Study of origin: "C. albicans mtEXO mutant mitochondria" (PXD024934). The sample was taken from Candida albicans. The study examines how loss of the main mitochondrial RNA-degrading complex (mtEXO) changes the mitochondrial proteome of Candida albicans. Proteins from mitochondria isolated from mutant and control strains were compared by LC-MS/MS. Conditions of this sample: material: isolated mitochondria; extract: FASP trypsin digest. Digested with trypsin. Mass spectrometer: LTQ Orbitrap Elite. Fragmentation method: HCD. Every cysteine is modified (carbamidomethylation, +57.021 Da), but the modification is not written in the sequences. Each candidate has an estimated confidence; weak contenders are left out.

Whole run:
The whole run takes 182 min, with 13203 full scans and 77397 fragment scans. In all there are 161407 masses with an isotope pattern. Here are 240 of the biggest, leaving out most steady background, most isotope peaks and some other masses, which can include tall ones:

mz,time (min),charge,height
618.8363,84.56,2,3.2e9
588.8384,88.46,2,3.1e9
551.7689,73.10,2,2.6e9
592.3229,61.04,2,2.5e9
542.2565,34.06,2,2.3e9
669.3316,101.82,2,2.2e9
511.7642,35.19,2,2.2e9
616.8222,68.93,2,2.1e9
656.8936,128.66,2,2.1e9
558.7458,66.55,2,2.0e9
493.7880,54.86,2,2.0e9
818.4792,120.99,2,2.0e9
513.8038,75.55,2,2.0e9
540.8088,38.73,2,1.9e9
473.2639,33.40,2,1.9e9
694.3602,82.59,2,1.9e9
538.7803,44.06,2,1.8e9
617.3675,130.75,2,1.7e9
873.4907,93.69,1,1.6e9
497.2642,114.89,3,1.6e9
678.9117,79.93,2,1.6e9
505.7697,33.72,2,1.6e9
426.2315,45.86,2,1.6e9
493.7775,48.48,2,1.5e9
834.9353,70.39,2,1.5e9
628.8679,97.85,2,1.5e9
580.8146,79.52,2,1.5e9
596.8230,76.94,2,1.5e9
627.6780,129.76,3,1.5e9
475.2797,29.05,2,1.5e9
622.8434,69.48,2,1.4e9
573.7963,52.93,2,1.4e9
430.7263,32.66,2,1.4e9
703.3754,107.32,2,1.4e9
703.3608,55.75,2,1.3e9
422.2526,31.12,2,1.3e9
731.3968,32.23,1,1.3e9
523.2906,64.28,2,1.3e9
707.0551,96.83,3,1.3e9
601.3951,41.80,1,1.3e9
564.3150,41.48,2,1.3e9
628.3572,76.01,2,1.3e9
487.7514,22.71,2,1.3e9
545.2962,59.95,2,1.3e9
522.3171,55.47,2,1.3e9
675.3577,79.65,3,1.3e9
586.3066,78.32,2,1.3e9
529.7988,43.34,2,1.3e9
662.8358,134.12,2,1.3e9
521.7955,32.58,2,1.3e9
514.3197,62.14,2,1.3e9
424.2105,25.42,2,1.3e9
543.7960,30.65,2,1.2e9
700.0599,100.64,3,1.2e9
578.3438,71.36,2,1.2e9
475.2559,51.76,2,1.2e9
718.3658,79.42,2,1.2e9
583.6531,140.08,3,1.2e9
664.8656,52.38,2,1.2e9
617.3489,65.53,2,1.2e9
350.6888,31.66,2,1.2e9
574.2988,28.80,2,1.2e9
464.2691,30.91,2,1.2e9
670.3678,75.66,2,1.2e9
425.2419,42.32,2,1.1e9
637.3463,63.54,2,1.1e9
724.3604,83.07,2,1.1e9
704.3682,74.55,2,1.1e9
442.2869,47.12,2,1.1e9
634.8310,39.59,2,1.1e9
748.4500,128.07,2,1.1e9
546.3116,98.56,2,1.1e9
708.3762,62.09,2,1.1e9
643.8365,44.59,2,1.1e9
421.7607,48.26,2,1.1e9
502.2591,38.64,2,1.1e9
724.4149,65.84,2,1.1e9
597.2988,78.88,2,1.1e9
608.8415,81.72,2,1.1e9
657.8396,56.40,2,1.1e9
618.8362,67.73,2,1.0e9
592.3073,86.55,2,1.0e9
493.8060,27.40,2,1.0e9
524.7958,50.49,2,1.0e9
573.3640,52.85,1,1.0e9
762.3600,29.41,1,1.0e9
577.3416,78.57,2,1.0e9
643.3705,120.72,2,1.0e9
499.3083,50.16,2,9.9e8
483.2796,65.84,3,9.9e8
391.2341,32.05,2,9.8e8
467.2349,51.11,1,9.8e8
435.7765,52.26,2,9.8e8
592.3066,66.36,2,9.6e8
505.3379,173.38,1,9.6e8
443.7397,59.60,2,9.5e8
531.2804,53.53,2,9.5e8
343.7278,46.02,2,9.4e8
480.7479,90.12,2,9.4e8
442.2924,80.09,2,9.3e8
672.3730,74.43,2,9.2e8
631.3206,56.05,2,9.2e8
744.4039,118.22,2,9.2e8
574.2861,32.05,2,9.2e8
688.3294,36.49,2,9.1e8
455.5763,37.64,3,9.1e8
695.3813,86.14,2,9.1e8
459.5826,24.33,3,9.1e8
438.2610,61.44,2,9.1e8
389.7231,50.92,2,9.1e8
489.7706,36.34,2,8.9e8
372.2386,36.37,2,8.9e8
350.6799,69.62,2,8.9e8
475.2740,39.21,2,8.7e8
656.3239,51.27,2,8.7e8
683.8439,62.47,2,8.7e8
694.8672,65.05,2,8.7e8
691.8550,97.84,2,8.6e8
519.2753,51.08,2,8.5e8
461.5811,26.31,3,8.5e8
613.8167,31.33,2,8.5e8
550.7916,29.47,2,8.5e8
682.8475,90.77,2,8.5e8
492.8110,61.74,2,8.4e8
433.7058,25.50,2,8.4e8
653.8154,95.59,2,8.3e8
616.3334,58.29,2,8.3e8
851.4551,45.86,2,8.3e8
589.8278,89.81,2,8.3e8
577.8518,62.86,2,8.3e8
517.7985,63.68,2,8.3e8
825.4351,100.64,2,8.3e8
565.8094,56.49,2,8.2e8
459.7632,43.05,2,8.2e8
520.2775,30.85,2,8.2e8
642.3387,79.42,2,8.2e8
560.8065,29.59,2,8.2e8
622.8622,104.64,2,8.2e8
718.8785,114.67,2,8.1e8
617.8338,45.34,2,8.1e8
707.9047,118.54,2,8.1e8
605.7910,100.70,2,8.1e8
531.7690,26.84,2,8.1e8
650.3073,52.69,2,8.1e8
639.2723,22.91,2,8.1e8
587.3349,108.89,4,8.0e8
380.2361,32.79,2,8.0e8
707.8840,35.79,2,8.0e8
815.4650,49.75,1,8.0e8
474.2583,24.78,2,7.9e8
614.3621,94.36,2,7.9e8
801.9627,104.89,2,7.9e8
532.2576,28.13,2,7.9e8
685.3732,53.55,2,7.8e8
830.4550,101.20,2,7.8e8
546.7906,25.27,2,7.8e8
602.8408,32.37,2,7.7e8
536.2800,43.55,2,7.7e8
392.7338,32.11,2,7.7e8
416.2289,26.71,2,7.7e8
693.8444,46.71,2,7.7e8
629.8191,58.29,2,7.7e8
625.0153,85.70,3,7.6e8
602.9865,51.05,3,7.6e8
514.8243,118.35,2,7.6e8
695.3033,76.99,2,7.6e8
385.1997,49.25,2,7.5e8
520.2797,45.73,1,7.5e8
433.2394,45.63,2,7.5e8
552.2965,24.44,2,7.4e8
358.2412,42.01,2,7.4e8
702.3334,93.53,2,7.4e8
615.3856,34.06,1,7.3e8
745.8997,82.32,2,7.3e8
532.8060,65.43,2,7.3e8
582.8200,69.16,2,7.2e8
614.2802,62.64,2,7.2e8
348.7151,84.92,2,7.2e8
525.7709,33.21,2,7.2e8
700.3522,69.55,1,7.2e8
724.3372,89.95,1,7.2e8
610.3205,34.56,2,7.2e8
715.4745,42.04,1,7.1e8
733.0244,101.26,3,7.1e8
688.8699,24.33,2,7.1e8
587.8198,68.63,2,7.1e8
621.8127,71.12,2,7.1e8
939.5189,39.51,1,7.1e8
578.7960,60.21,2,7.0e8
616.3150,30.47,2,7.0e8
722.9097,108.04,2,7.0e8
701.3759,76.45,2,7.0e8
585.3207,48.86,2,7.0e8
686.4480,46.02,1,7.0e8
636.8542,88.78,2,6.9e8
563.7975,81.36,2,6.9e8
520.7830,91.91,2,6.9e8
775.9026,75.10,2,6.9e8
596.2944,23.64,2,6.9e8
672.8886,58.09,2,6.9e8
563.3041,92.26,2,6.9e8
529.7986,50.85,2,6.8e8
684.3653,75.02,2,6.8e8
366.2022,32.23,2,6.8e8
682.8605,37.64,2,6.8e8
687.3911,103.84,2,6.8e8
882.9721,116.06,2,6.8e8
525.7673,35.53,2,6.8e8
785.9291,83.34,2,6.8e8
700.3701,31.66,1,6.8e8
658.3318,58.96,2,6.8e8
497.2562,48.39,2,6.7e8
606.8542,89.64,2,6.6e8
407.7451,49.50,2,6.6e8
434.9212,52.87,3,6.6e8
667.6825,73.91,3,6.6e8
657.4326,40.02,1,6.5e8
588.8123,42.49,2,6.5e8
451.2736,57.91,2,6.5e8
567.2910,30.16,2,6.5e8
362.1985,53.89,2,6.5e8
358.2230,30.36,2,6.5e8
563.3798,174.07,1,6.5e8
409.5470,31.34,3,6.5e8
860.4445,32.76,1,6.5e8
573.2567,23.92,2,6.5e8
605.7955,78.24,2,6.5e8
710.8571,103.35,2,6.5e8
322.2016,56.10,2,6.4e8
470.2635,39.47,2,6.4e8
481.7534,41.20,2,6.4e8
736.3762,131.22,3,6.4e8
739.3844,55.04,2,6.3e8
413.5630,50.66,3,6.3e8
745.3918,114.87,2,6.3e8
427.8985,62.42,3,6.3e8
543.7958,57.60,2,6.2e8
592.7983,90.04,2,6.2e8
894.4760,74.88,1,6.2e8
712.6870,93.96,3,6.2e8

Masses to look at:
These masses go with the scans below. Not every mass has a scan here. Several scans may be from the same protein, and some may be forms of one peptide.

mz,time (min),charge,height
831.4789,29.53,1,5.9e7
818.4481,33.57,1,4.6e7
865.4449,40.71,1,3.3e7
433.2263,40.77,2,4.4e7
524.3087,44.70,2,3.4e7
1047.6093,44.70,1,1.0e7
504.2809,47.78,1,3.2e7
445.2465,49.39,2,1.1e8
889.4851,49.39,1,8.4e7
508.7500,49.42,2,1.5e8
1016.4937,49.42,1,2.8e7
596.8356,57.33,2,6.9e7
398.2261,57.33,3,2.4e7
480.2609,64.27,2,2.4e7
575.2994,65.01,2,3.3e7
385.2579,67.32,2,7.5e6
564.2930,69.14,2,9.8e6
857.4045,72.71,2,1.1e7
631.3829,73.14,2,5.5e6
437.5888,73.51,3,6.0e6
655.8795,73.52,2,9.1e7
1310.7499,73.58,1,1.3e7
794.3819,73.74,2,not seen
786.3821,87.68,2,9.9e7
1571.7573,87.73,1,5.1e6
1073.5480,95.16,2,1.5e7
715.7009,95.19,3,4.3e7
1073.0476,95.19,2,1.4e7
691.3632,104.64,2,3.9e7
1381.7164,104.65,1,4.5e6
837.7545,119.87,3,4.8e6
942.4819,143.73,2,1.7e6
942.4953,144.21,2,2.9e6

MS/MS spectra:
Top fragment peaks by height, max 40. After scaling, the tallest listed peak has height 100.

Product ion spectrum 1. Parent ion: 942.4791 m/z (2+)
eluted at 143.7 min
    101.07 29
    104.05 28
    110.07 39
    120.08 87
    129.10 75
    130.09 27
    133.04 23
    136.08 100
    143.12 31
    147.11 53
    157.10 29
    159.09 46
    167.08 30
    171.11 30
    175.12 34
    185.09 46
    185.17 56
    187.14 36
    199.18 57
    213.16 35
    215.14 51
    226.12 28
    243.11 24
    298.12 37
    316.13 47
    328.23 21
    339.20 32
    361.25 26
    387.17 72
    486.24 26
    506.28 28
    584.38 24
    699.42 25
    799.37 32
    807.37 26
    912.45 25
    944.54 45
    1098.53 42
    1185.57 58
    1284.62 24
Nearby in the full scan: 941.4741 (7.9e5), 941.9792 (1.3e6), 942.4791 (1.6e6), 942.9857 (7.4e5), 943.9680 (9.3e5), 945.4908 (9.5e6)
Best hit: IVPSMAVSWLCYDTLK with an M+1 precursor (99%)
Source protein: Mitochondrial thiamine pyrophosphate carrier 1 (CAALFM_C204180CA, A0A1D8PH37)
Fragment annotation:
104.05 imm(M)
129.10 y1-H2O
130.09 y1-NH3
133.04 imm(C(cam))
136.08 imm(Y)
147.11 y1
159.09 imm(W)
185.17 a2
213.16 b2
298.12 internal PSM-H2O
316.13 internal PSM
361.25 y3
387.17 internal PSMA
486.24 internal PSMAV
799.37 y6
912.45 y7
1098.53 y8
1185.57 y9
1284.62 y10

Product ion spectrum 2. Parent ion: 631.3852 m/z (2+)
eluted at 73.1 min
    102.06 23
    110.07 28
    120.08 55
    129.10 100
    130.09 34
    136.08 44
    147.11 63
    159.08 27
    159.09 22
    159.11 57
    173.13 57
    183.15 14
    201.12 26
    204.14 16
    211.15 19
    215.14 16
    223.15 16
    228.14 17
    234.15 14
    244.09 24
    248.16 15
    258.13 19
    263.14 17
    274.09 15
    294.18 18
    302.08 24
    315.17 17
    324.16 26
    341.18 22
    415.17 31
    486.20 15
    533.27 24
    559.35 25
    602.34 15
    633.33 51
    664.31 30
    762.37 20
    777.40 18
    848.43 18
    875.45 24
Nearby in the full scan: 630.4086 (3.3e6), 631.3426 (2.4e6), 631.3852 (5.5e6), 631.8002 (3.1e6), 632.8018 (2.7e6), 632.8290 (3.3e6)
Best hit: SLNFLKPTITK (65%)
Source protein: Protein phosphatase regulator (CAALFM_CR02390WA, A0A1D8PS72), if the peptide is right
Fragment annotation:
120.08 imm(F)
129.10 y1-H2O
130.09 y1-NH3
147.11 y1
173.13 a2
201.12 b2
248.16 y2
315.17 b3
559.35 y5

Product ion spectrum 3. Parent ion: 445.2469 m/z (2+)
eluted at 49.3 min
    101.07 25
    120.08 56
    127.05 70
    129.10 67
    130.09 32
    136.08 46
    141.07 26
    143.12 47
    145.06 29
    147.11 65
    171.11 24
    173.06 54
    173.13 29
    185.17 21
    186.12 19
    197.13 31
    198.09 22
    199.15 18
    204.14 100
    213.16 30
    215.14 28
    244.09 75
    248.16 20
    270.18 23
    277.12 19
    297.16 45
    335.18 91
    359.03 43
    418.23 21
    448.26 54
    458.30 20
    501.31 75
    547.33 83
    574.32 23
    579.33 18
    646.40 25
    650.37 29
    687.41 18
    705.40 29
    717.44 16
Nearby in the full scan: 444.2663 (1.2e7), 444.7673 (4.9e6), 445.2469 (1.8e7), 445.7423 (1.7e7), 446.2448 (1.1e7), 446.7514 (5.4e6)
Best hit: GDAVVLMGK (99%)
Source protein: 60S acidic ribosomal protein P0 (RPP0, A0A1D8PQS0)
Fragment annotation:
129.10 y1-H2O
130.09 y1-NH3
145.06 a2
147.11 y1
173.06 b2
186.12 y2-H2O
204.14 y2
244.09 b3
270.18 internal AVV
335.18 y3
448.26 y4
547.33 y5
646.40 y6
717.44 y7

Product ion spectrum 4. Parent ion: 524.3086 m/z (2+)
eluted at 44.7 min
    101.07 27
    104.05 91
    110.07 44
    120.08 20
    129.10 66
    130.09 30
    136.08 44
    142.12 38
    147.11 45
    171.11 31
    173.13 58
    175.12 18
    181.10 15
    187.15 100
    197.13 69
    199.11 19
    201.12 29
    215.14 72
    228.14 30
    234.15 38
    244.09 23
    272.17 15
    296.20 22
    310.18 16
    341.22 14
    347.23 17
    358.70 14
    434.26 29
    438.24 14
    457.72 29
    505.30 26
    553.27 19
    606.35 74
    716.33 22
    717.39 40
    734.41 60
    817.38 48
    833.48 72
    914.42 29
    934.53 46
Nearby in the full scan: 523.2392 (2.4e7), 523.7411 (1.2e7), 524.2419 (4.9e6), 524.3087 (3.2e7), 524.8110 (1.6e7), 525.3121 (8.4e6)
Best hit: ITVQTASLSK (99%)
Source protein: Mitochondrial thiamine pyrophosphate carrier 1 (CAALFM_C204180CA, A0A1D8PH37)
Fragment annotation:
101.07 imm(Q)
129.10 y1-H2O
130.09 y1-NH3
147.11 y1
173.13 internal TV-CO
187.15 a2
197.13 b2-H2O
201.12 internal TV
215.14 b2
228.14 internal VQ
234.15 y2
296.20 b3-H2O
347.23 y3
358.70 y7-H2O++
434.26 y4
505.30 y5
606.35 y6
734.41 y7
833.48 y8
934.53 y9
Further peaks fit a co-eluting peptide: MPTYDQYK (2+), giving y2 310.18, y3 438.24, y4 553.27, y5 716.33, y6 817.38

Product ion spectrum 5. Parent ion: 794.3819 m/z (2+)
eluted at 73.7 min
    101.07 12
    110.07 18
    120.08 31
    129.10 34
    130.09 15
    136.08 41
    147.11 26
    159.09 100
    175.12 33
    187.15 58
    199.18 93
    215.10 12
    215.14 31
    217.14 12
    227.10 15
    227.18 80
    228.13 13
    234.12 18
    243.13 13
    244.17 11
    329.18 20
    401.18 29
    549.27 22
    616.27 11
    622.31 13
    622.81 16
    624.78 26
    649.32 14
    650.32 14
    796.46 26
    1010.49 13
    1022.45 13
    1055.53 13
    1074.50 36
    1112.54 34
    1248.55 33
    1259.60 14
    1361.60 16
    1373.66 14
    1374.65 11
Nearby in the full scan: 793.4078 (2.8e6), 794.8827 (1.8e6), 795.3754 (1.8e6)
Best hit: DVWIPAGNTGM[Oxidation]EPGK (85%)
Source protein: 60S acidic ribosomal protein P0 (RPP0, A0A1D8PQS0)
Fragment annotation:
129.10 y1-H2O
130.09 y1-NH3
147.11 y1
159.09 imm(W)
215.10 b2
401.18 b3
1074.50 y11
1373.66 y13

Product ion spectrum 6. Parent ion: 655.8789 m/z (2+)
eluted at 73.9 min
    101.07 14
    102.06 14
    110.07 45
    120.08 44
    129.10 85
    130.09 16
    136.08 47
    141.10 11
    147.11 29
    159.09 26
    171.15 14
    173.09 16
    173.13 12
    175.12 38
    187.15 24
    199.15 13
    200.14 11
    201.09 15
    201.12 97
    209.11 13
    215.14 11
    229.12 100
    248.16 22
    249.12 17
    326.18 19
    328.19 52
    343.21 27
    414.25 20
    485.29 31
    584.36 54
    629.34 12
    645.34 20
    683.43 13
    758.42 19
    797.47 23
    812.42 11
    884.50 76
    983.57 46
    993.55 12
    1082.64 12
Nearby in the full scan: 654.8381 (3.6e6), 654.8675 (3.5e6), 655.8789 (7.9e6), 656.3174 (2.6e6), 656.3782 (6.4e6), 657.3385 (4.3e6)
Best hit: DIVVSNVVAAPAR (99%)
Source protein: 60S acidic ribosomal protein P0 (RPP0, A0A1D8PQS0)
Fragment annotation:
171.15 internal VV-CO
175.12 y1
199.15 internal VV
201.12 a2
229.12 b2
326.18 y3-NH3
328.19 b3
343.21 y3
414.25 y4
485.29 y5
584.36 y6
683.43 y7
797.47 y8
884.50 y9
983.57 y10
1082.64 y11

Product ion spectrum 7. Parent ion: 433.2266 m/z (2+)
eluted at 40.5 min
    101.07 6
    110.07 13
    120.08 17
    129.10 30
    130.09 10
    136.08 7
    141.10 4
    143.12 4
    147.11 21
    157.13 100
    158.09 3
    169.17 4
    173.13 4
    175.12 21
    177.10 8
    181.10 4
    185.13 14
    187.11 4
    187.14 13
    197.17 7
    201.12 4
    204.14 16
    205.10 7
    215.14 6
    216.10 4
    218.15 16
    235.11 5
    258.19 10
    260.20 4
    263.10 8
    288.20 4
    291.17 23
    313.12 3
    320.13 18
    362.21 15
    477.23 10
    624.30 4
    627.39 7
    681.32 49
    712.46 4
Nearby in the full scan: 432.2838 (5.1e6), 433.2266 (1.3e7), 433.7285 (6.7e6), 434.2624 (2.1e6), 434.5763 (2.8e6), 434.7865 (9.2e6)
Best hit: AIGFDASGK (99%)
Source protein: Mitochondrial 37S ribosomal protein MRPS35 (CAALFM_C205300CA, A0A1D8PHE0)
Fragment annotation:
120.08 imm(F)
129.10 y1-H2O
130.09 y1-NH3
147.11 y1
157.13 a2
177.10 internal GF-CO
185.13 b2
187.11 y2-NH3
204.14 y2
205.10 internal GF
216.10 internal ASG
235.11 internal FD-CO
263.10 internal FD
291.17 y3
320.13 internal GFD
362.21 y4
477.23 y5
624.30 y6
681.32 y7

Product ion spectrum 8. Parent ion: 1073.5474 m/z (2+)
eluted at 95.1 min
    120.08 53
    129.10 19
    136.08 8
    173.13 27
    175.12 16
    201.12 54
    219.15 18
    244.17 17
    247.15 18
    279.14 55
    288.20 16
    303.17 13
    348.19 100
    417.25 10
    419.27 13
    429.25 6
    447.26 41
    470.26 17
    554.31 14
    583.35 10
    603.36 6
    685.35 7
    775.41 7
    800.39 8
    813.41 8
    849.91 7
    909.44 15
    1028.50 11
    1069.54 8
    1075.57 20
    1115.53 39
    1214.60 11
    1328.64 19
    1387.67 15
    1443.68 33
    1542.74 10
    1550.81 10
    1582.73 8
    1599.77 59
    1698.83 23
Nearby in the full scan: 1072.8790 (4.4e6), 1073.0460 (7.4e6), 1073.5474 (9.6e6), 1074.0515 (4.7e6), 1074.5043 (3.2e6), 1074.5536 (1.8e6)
Best hit: SIFVVGVDNVSSQQMHEIR with an M+1 precursor (99%)
Source protein: 60S acidic ribosomal protein P0 (RPP0, A0A1D8PQS0)
Fragment annotation:
120.08 imm(F)
173.13 a2
175.12 y1
201.12 b2
219.15 internal FV-CO
247.15 internal FV
288.20 y2
348.19 b3
417.25 y3
419.27 a4
429.25 b4-H2O
447.26 b4
554.31 y4
603.36 b6
685.35 y5
800.39 y14++
813.41 y6
849.91 y15++
1028.50 y8
1115.53 y9
1214.60 y10
1328.64 y11
1443.68 y12
1542.74 y13
1582.73 y14-NH3
1599.77 y14
1698.83 y15

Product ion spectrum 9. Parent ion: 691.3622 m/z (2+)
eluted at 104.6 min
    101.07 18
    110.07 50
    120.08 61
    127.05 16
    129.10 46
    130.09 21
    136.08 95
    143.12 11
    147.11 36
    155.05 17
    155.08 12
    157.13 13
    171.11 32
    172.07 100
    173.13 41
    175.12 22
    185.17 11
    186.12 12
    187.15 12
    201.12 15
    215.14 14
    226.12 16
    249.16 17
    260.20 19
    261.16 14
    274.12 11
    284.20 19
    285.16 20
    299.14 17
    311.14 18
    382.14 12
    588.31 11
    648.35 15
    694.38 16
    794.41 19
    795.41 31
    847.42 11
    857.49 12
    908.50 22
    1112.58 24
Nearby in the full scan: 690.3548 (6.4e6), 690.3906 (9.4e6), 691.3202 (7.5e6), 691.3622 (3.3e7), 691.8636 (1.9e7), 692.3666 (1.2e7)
Best hit: GNVGFIFTNGDLK (90%)
Source protein: 60S acidic ribosomal protein P0 (RPP0, A0A1D8PQS0)
Fragment annotation:
120.08 imm(F)
129.10 y1-H2O
130.09 y1-NH3
147.11 y1
155.05 b2-NH3
172.07 b2
260.20 y2
311.14 b4-NH3
588.31 b6
794.41 y7

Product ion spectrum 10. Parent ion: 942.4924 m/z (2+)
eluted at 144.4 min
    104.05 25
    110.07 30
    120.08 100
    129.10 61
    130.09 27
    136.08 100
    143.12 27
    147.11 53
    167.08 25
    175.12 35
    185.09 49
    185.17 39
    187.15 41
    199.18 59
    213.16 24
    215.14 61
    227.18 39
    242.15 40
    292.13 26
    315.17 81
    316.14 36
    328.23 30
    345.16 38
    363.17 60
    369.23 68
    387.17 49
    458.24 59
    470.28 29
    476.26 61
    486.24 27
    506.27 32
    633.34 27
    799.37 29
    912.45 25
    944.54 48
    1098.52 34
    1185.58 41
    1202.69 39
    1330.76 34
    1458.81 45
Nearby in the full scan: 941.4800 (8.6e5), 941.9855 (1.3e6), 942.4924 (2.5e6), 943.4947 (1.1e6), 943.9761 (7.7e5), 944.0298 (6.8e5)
Best hit: IVPSMAVSWLCYDTLK with an M+1 precursor (85%)
Source protein: Mitochondrial thiamine pyrophosphate carrier 1 (CAALFM_C204180CA, A0A1D8PH37)
Fragment annotation:
104.05 imm(M)
129.10 y1-H2O
130.09 y1-NH3
136.08 imm(Y)
147.11 y1
185.17 a2
213.16 b2
316.14 internal PSM
387.17 internal PSMA
486.24 internal PSMAV
799.37 y6
912.45 y7
1098.52 y8
1185.58 y9

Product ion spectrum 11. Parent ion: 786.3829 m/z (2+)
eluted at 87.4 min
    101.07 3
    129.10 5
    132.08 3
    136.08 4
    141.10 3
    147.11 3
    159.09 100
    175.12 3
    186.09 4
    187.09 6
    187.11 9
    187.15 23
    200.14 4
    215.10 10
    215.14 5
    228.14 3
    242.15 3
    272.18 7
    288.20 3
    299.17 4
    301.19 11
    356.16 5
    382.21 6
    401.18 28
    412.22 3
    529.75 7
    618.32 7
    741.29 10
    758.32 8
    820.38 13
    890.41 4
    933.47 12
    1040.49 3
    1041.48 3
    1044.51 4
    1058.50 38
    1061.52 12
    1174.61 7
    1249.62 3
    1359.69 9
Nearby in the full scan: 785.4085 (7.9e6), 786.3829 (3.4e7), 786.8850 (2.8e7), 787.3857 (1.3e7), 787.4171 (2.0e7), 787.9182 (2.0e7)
Compared with scan 5, the neutral mass is about 16.00 Da lighter. Recurring here: scan 5's b2, b3 and y1. Shifted by that mass: scan 5's y11 to 1058.50.
Best hit: DVWIPAGNTGMEPGK (90%)
Source protein: 60S acidic ribosomal protein P0 (RPP0, A0A1D8PQS0)
Fragment annotation:
129.10 y1-H2O
147.11 y1
159.09 imm(W)
187.11 a2
215.10 b2
301.19 y3
401.18 b3
412.22 y4-H2O
529.75 y11++
890.41 y9
1040.49 y11-H2O
1041.48 y11-H2O M+1
1058.50 y11

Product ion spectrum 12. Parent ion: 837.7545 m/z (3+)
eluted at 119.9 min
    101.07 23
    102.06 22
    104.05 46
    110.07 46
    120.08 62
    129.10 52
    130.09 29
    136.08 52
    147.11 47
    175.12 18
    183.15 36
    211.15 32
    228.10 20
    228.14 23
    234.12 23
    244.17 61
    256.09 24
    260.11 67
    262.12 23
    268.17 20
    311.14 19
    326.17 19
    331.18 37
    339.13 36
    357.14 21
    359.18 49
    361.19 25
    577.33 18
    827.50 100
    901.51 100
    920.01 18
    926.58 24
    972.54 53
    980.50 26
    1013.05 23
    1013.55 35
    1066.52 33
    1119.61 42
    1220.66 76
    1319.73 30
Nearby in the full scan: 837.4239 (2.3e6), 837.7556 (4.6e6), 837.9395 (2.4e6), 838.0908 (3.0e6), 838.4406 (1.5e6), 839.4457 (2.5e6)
Best hit: no reliable match

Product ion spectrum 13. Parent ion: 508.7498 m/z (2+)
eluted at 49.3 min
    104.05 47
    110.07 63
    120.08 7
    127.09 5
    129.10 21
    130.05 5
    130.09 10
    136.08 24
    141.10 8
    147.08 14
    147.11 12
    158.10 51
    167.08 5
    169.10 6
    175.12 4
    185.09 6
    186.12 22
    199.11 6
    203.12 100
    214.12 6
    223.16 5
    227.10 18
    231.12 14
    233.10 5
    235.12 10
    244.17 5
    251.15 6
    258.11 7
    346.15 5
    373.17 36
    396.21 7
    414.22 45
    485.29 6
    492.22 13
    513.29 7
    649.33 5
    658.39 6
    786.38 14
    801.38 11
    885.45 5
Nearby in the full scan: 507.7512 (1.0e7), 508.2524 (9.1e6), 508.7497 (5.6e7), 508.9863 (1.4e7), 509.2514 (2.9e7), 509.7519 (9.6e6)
Best hit: MVYLHPEQ (99%)
Source protein: Mitochondrial 37S ribosomal protein MRPS35 (CAALFM_C205300CA, A0A1D8PHE0)
Fragment annotation:
104.05 imm(M)
110.07 imm(H)
130.05 y1-NH3
136.08 imm(Y)
147.08 y1
199.11 internal PE-CO
203.12 a2
223.16 internal LH-CO
227.10 internal PE
231.12 b2
235.12 internal HP
251.15 internal LH
258.11 y2-H2O
373.17 y3
414.22 internal YLH
492.22 y4-H2O
513.29 internal VYLH
786.38 y6
885.45 y7

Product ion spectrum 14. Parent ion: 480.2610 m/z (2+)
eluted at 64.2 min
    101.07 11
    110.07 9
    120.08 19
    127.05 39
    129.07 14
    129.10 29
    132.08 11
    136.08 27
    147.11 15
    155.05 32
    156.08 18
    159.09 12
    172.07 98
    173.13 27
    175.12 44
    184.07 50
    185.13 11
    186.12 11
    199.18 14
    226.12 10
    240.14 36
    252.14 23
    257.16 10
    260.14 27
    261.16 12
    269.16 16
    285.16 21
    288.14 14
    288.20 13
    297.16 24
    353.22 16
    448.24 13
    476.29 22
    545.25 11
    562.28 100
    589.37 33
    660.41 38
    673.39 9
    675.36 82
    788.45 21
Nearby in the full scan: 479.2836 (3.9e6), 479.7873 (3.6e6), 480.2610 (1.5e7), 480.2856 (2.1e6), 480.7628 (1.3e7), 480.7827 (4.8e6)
Best hit: GNLLNCIR (99%)
Source protein: Mitochondrial thiamine pyrophosphate carrier 1 (CAALFM_C204180CA, A0A1D8PH37)
Fragment annotation:
155.05 b2-NH3
172.07 b2
175.12 y1
257.16 a3
285.16 b3
288.20 y2
448.24 y3
545.25 y4-NH3
562.28 y4
675.36 y5
788.45 y6

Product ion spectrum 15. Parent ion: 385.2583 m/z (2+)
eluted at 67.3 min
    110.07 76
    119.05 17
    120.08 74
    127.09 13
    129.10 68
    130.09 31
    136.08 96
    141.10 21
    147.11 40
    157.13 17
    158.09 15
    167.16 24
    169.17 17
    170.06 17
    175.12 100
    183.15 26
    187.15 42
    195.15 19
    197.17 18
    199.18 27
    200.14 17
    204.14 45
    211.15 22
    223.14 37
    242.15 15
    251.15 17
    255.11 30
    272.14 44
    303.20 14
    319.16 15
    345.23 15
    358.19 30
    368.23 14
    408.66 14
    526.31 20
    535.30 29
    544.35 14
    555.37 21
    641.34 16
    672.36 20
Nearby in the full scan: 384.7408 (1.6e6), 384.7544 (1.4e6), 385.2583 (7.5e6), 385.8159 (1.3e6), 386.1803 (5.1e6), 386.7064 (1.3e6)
Best hit: unidentified

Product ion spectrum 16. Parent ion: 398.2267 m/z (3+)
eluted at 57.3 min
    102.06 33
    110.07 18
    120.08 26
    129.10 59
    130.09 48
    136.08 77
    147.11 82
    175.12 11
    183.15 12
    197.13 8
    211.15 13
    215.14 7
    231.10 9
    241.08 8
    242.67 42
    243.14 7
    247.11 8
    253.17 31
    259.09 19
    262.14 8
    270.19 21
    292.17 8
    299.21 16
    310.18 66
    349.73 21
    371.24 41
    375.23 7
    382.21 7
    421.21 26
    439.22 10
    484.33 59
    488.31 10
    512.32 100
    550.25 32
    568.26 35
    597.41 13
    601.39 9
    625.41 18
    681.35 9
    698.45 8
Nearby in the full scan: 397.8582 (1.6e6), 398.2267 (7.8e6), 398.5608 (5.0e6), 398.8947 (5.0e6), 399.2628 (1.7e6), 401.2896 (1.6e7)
Best hit: LRELLEEYK (99%)
Source protein: 60S acidic ribosomal protein P0 (RPP0, A0A1D8PQS0)
Fragment annotation:
102.06 imm(E)
129.10 y1-H2O
130.09 y1-NH3
136.08 imm(Y)
147.11 y1
215.14 internal EL-CO
231.10 internal EE-CO
241.08 internal EE-H2O
243.14 internal EL
253.17 b2-NH3
259.09 internal EE
270.19 b2
292.17 y2-H2O
310.18 y2
371.24 a3
382.21 b3-NH3
421.21 y3-H2O
439.22 y3
484.33 a4
512.32 b4
550.25 y4-H2O
568.26 y4
597.41 a5
625.41 b5
681.35 y5

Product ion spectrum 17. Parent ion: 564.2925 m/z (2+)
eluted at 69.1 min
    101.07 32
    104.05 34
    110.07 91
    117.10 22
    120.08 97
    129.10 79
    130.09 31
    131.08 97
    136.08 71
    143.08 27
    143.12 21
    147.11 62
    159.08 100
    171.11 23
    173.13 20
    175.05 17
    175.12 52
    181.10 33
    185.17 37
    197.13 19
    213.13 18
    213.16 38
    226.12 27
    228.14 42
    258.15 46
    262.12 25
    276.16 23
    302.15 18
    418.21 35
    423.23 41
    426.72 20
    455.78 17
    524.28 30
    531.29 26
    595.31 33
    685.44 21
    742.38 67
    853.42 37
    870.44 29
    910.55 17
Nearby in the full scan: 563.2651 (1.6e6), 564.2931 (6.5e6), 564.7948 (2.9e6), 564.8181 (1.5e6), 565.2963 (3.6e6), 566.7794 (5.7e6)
Best hit: SAVQFATFEK (99%)
Source protein: Mitochondrial thiamine pyrophosphate carrier 1 (CAALFM_C204180CA, A0A1D8PH37)
Fragment annotation:
101.07 imm(Q)
120.08 imm(F)
129.10 y1-H2O
130.09 y1-NH3
131.08 a2
143.12 internal AV-CO
147.11 y1
159.08 b2
171.11 internal AV
228.14 internal VQ
258.15 b3
276.16 y2
423.23 y3
426.72 y7-H2O++
524.28 y4
595.31 y5
742.38 y6
853.42 y7-NH3
870.44 y7

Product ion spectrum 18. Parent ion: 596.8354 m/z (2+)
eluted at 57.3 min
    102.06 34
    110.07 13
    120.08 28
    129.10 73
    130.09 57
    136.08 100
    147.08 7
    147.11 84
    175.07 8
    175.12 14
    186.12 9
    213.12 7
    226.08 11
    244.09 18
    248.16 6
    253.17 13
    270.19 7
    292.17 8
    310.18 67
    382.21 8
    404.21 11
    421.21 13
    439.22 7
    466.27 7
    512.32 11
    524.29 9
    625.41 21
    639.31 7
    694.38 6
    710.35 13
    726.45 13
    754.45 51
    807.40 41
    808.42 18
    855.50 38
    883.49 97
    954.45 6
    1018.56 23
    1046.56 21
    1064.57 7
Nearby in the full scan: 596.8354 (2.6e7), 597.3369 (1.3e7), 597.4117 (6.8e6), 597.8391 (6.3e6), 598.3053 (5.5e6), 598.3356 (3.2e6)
Same neutral mass as scan 16, at another charge and at about the same time. Shared peaks include scan 16's b2, b4, b5, y1, y2 and y3.
Best hit: LRELLEEYK (99%)
Source protein: 60S acidic ribosomal protein P0 (RPP0, A0A1D8PQS0)
Fragment annotation:
102.06 imm(E)
129.10 y1-H2O
130.09 y1-NH3
136.08 imm(Y)
147.11 y1
253.17 b2-NH3
270.19 b2
292.17 y2-H2O
310.18 y2
382.21 b3-NH3
421.21 y3-H2O
439.22 y3
512.32 b4
625.41 b5
726.45 a6
754.45 b6
855.50 a7
883.49 b7
1018.56 a8
1046.56 b8

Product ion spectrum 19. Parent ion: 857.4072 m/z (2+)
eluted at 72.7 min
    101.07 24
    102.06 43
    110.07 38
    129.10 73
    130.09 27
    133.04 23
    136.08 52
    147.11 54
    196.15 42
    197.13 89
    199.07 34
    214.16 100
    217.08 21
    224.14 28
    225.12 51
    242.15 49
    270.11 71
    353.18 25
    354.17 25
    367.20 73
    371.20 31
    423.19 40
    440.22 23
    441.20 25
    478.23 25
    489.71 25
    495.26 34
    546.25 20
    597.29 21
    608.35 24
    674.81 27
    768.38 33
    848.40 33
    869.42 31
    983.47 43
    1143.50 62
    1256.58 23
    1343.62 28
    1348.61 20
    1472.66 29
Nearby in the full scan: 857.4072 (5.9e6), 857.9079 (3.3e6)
Best hit: QLESLCNTCLQGYK (99%)
Source protein: Protein phosphatase regulator (CAALFM_CR02390WA, A0A1D8PS72)
Fragment annotation:
101.07 a1
102.06 imm(E)
129.10 y1-H2O
130.09 y1-NH3
133.04 imm(C(cam))
136.08 imm(Y)
147.11 y1
199.07 internal ES-H2O
214.16 a2
217.08 internal ES
224.14 b2-H2O
225.12 b2-NH3
242.15 b2
353.18 b3-H2O
354.17 b3-NH3
367.20 y3
371.20 b3
440.22 b4-H2O
441.20 b4-NH3
478.23 y4-NH3
495.26 y4
608.35 y5
768.38 y6
848.40 precursor-H2O++
869.42 y7
983.47 y8
1143.50 y9
1256.58 y10
1343.62 y11
1472.66 y12

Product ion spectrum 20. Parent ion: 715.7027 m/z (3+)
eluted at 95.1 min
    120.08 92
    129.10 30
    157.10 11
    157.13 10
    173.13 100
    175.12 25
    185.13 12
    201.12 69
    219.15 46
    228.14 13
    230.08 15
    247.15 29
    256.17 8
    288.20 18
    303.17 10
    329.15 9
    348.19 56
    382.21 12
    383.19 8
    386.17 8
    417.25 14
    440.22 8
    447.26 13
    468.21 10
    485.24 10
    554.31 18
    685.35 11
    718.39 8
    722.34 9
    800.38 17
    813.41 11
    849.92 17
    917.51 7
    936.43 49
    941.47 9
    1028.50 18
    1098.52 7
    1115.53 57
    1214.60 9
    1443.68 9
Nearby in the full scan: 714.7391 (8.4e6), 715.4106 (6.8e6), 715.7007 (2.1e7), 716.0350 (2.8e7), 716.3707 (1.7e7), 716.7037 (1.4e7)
Best hit: SIFVVGVDNVSSQQMHEIR (99%)
Source protein: 60S acidic ribosomal protein P0 (RPP0, A0A1D8PQS0)
Fragment annotation:
120.08 imm(F)
129.10 internal VG-CO
157.10 internal VG
173.13 a2
175.12 y1
201.12 b2
219.15 internal FV-CO
230.08 internal DN
247.15 internal FV
256.17 internal VVG
288.20 y2
329.15 internal VDN
348.19 b3
386.17 internal GVDN
417.25 y3
447.26 b4
554.31 y4
685.35 y5
722.34 y12++
800.38 y14++
813.41 y6
849.92 y15++
941.47 y7
1028.50 y8
1115.53 y9
1214.60 y10
1443.68 y12

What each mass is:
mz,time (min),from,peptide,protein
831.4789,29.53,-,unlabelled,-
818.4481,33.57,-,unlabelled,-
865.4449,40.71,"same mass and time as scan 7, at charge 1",AIGFDASGK,Mitochondrial 37S ribosomal protein MRPS35 (A0A1D8PHE0)
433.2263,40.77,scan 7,AIGFDASGK,Mitochondrial 37S ribosomal protein MRPS35 (A0A1D8PHE0)
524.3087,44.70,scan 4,ITVQTASLSK,Mitochondrial thiamine pyrophosphate carrier 1 (A0A1D8PH37)
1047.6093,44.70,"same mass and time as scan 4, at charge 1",ITVQTASLSK,Mitochondrial thiamine pyrophosphate carrier 1 (A0A1D8PH37)
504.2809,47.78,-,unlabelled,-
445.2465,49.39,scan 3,GDAVVLMGK,RPP0
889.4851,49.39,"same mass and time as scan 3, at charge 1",GDAVVLMGK,RPP0
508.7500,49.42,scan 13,MVYLHPEQ,Mitochondrial 37S ribosomal protein MRPS35 (A0A1D8PHE0)
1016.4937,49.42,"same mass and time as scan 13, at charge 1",MVYLHPEQ,Mitochondrial 37S ribosomal protein MRPS35 (A0A1D8PHE0)
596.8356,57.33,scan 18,LRELLEEYK,RPP0
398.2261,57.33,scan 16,LRELLEEYK,RPP0
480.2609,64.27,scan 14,GNLLNCIR,Mitochondrial thiamine pyrophosphate carrier 1 (A0A1D8PH37)
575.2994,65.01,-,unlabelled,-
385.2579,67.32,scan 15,unlabelled,-
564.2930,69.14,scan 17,SAVQFATFEK,Mitochondrial thiamine pyrophosphate carrier 1 (A0A1D8PH37)
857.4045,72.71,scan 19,QLESLCNTCLQGYK,Protein phosphatase regulator (A0A1D8PS72)
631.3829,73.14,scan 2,SLNFLKPTITK (uncertain),"Protein phosphatase regulator (A0A1D8PS72), if the peptide is right"
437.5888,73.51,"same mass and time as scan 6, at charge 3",DIVVSNVVAAPAR,RPP0
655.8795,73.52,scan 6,DIVVSNVVAAPAR,RPP0
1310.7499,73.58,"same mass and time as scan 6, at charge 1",DIVVSNVVAAPAR,RPP0
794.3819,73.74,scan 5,DVWIPAGNTGM[Oxidation]EPGK,RPP0
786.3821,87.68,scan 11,DVWIPAGNTGMEPGK,RPP0
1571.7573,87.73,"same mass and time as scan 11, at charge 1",DVWIPAGNTGMEPGK,RPP0
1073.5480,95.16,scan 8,SIFVVGVDNVSSQQMHEIR with an M+1 precursor,RPP0
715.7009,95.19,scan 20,SIFVVGVDNVSSQQMHEIR,RPP0
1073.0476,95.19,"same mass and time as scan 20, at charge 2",SIFVVGVDNVSSQQMHEIR,RPP0
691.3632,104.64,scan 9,GNVGFIFTNGDLK,RPP0
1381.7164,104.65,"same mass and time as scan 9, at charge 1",GNVGFIFTNGDLK,RPP0
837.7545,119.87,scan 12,unlabelled,-
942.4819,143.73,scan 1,IVPSMAVSWLCYDTLK with an M+1 precursor,Mitochondrial thiamine pyrophosphate carrier 1 (A0A1D8PH37)
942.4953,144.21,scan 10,IVPSMAVSWLCYDTLK with an M+1 precursor,Mitochondrial thiamine pyrophosphate carrier 1 (A0A1D8PH37)

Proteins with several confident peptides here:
- Scans 1, 4, 10, 14 and 17: 4 peptides of Mitochondrial thiamine pyrophosphate carrier 1 (CAALFM_C204180CA, A0A1D8PH37). These scans cover residues 89-96, 101-110, 156-165 and 305-320 of its 326 residues.
- Scans 3, 5, 6, 8, 9, 11, 16, 18 and 20: 6 peptides of 60S acidic ribosomal protein P0 (RPP0, A0A1D8PQS0). These scans cover residues 15-42, 47-55, 82-94, 98-110 and 118-132 of its 312 residues.
- Scans 7 and 13: 2 peptides of Mitochondrial 37S ribosomal protein MRPS35 (CAALFM_C205300CA, A0A1D8PHE0). These scans cover residues 298-314 of its 314 residues.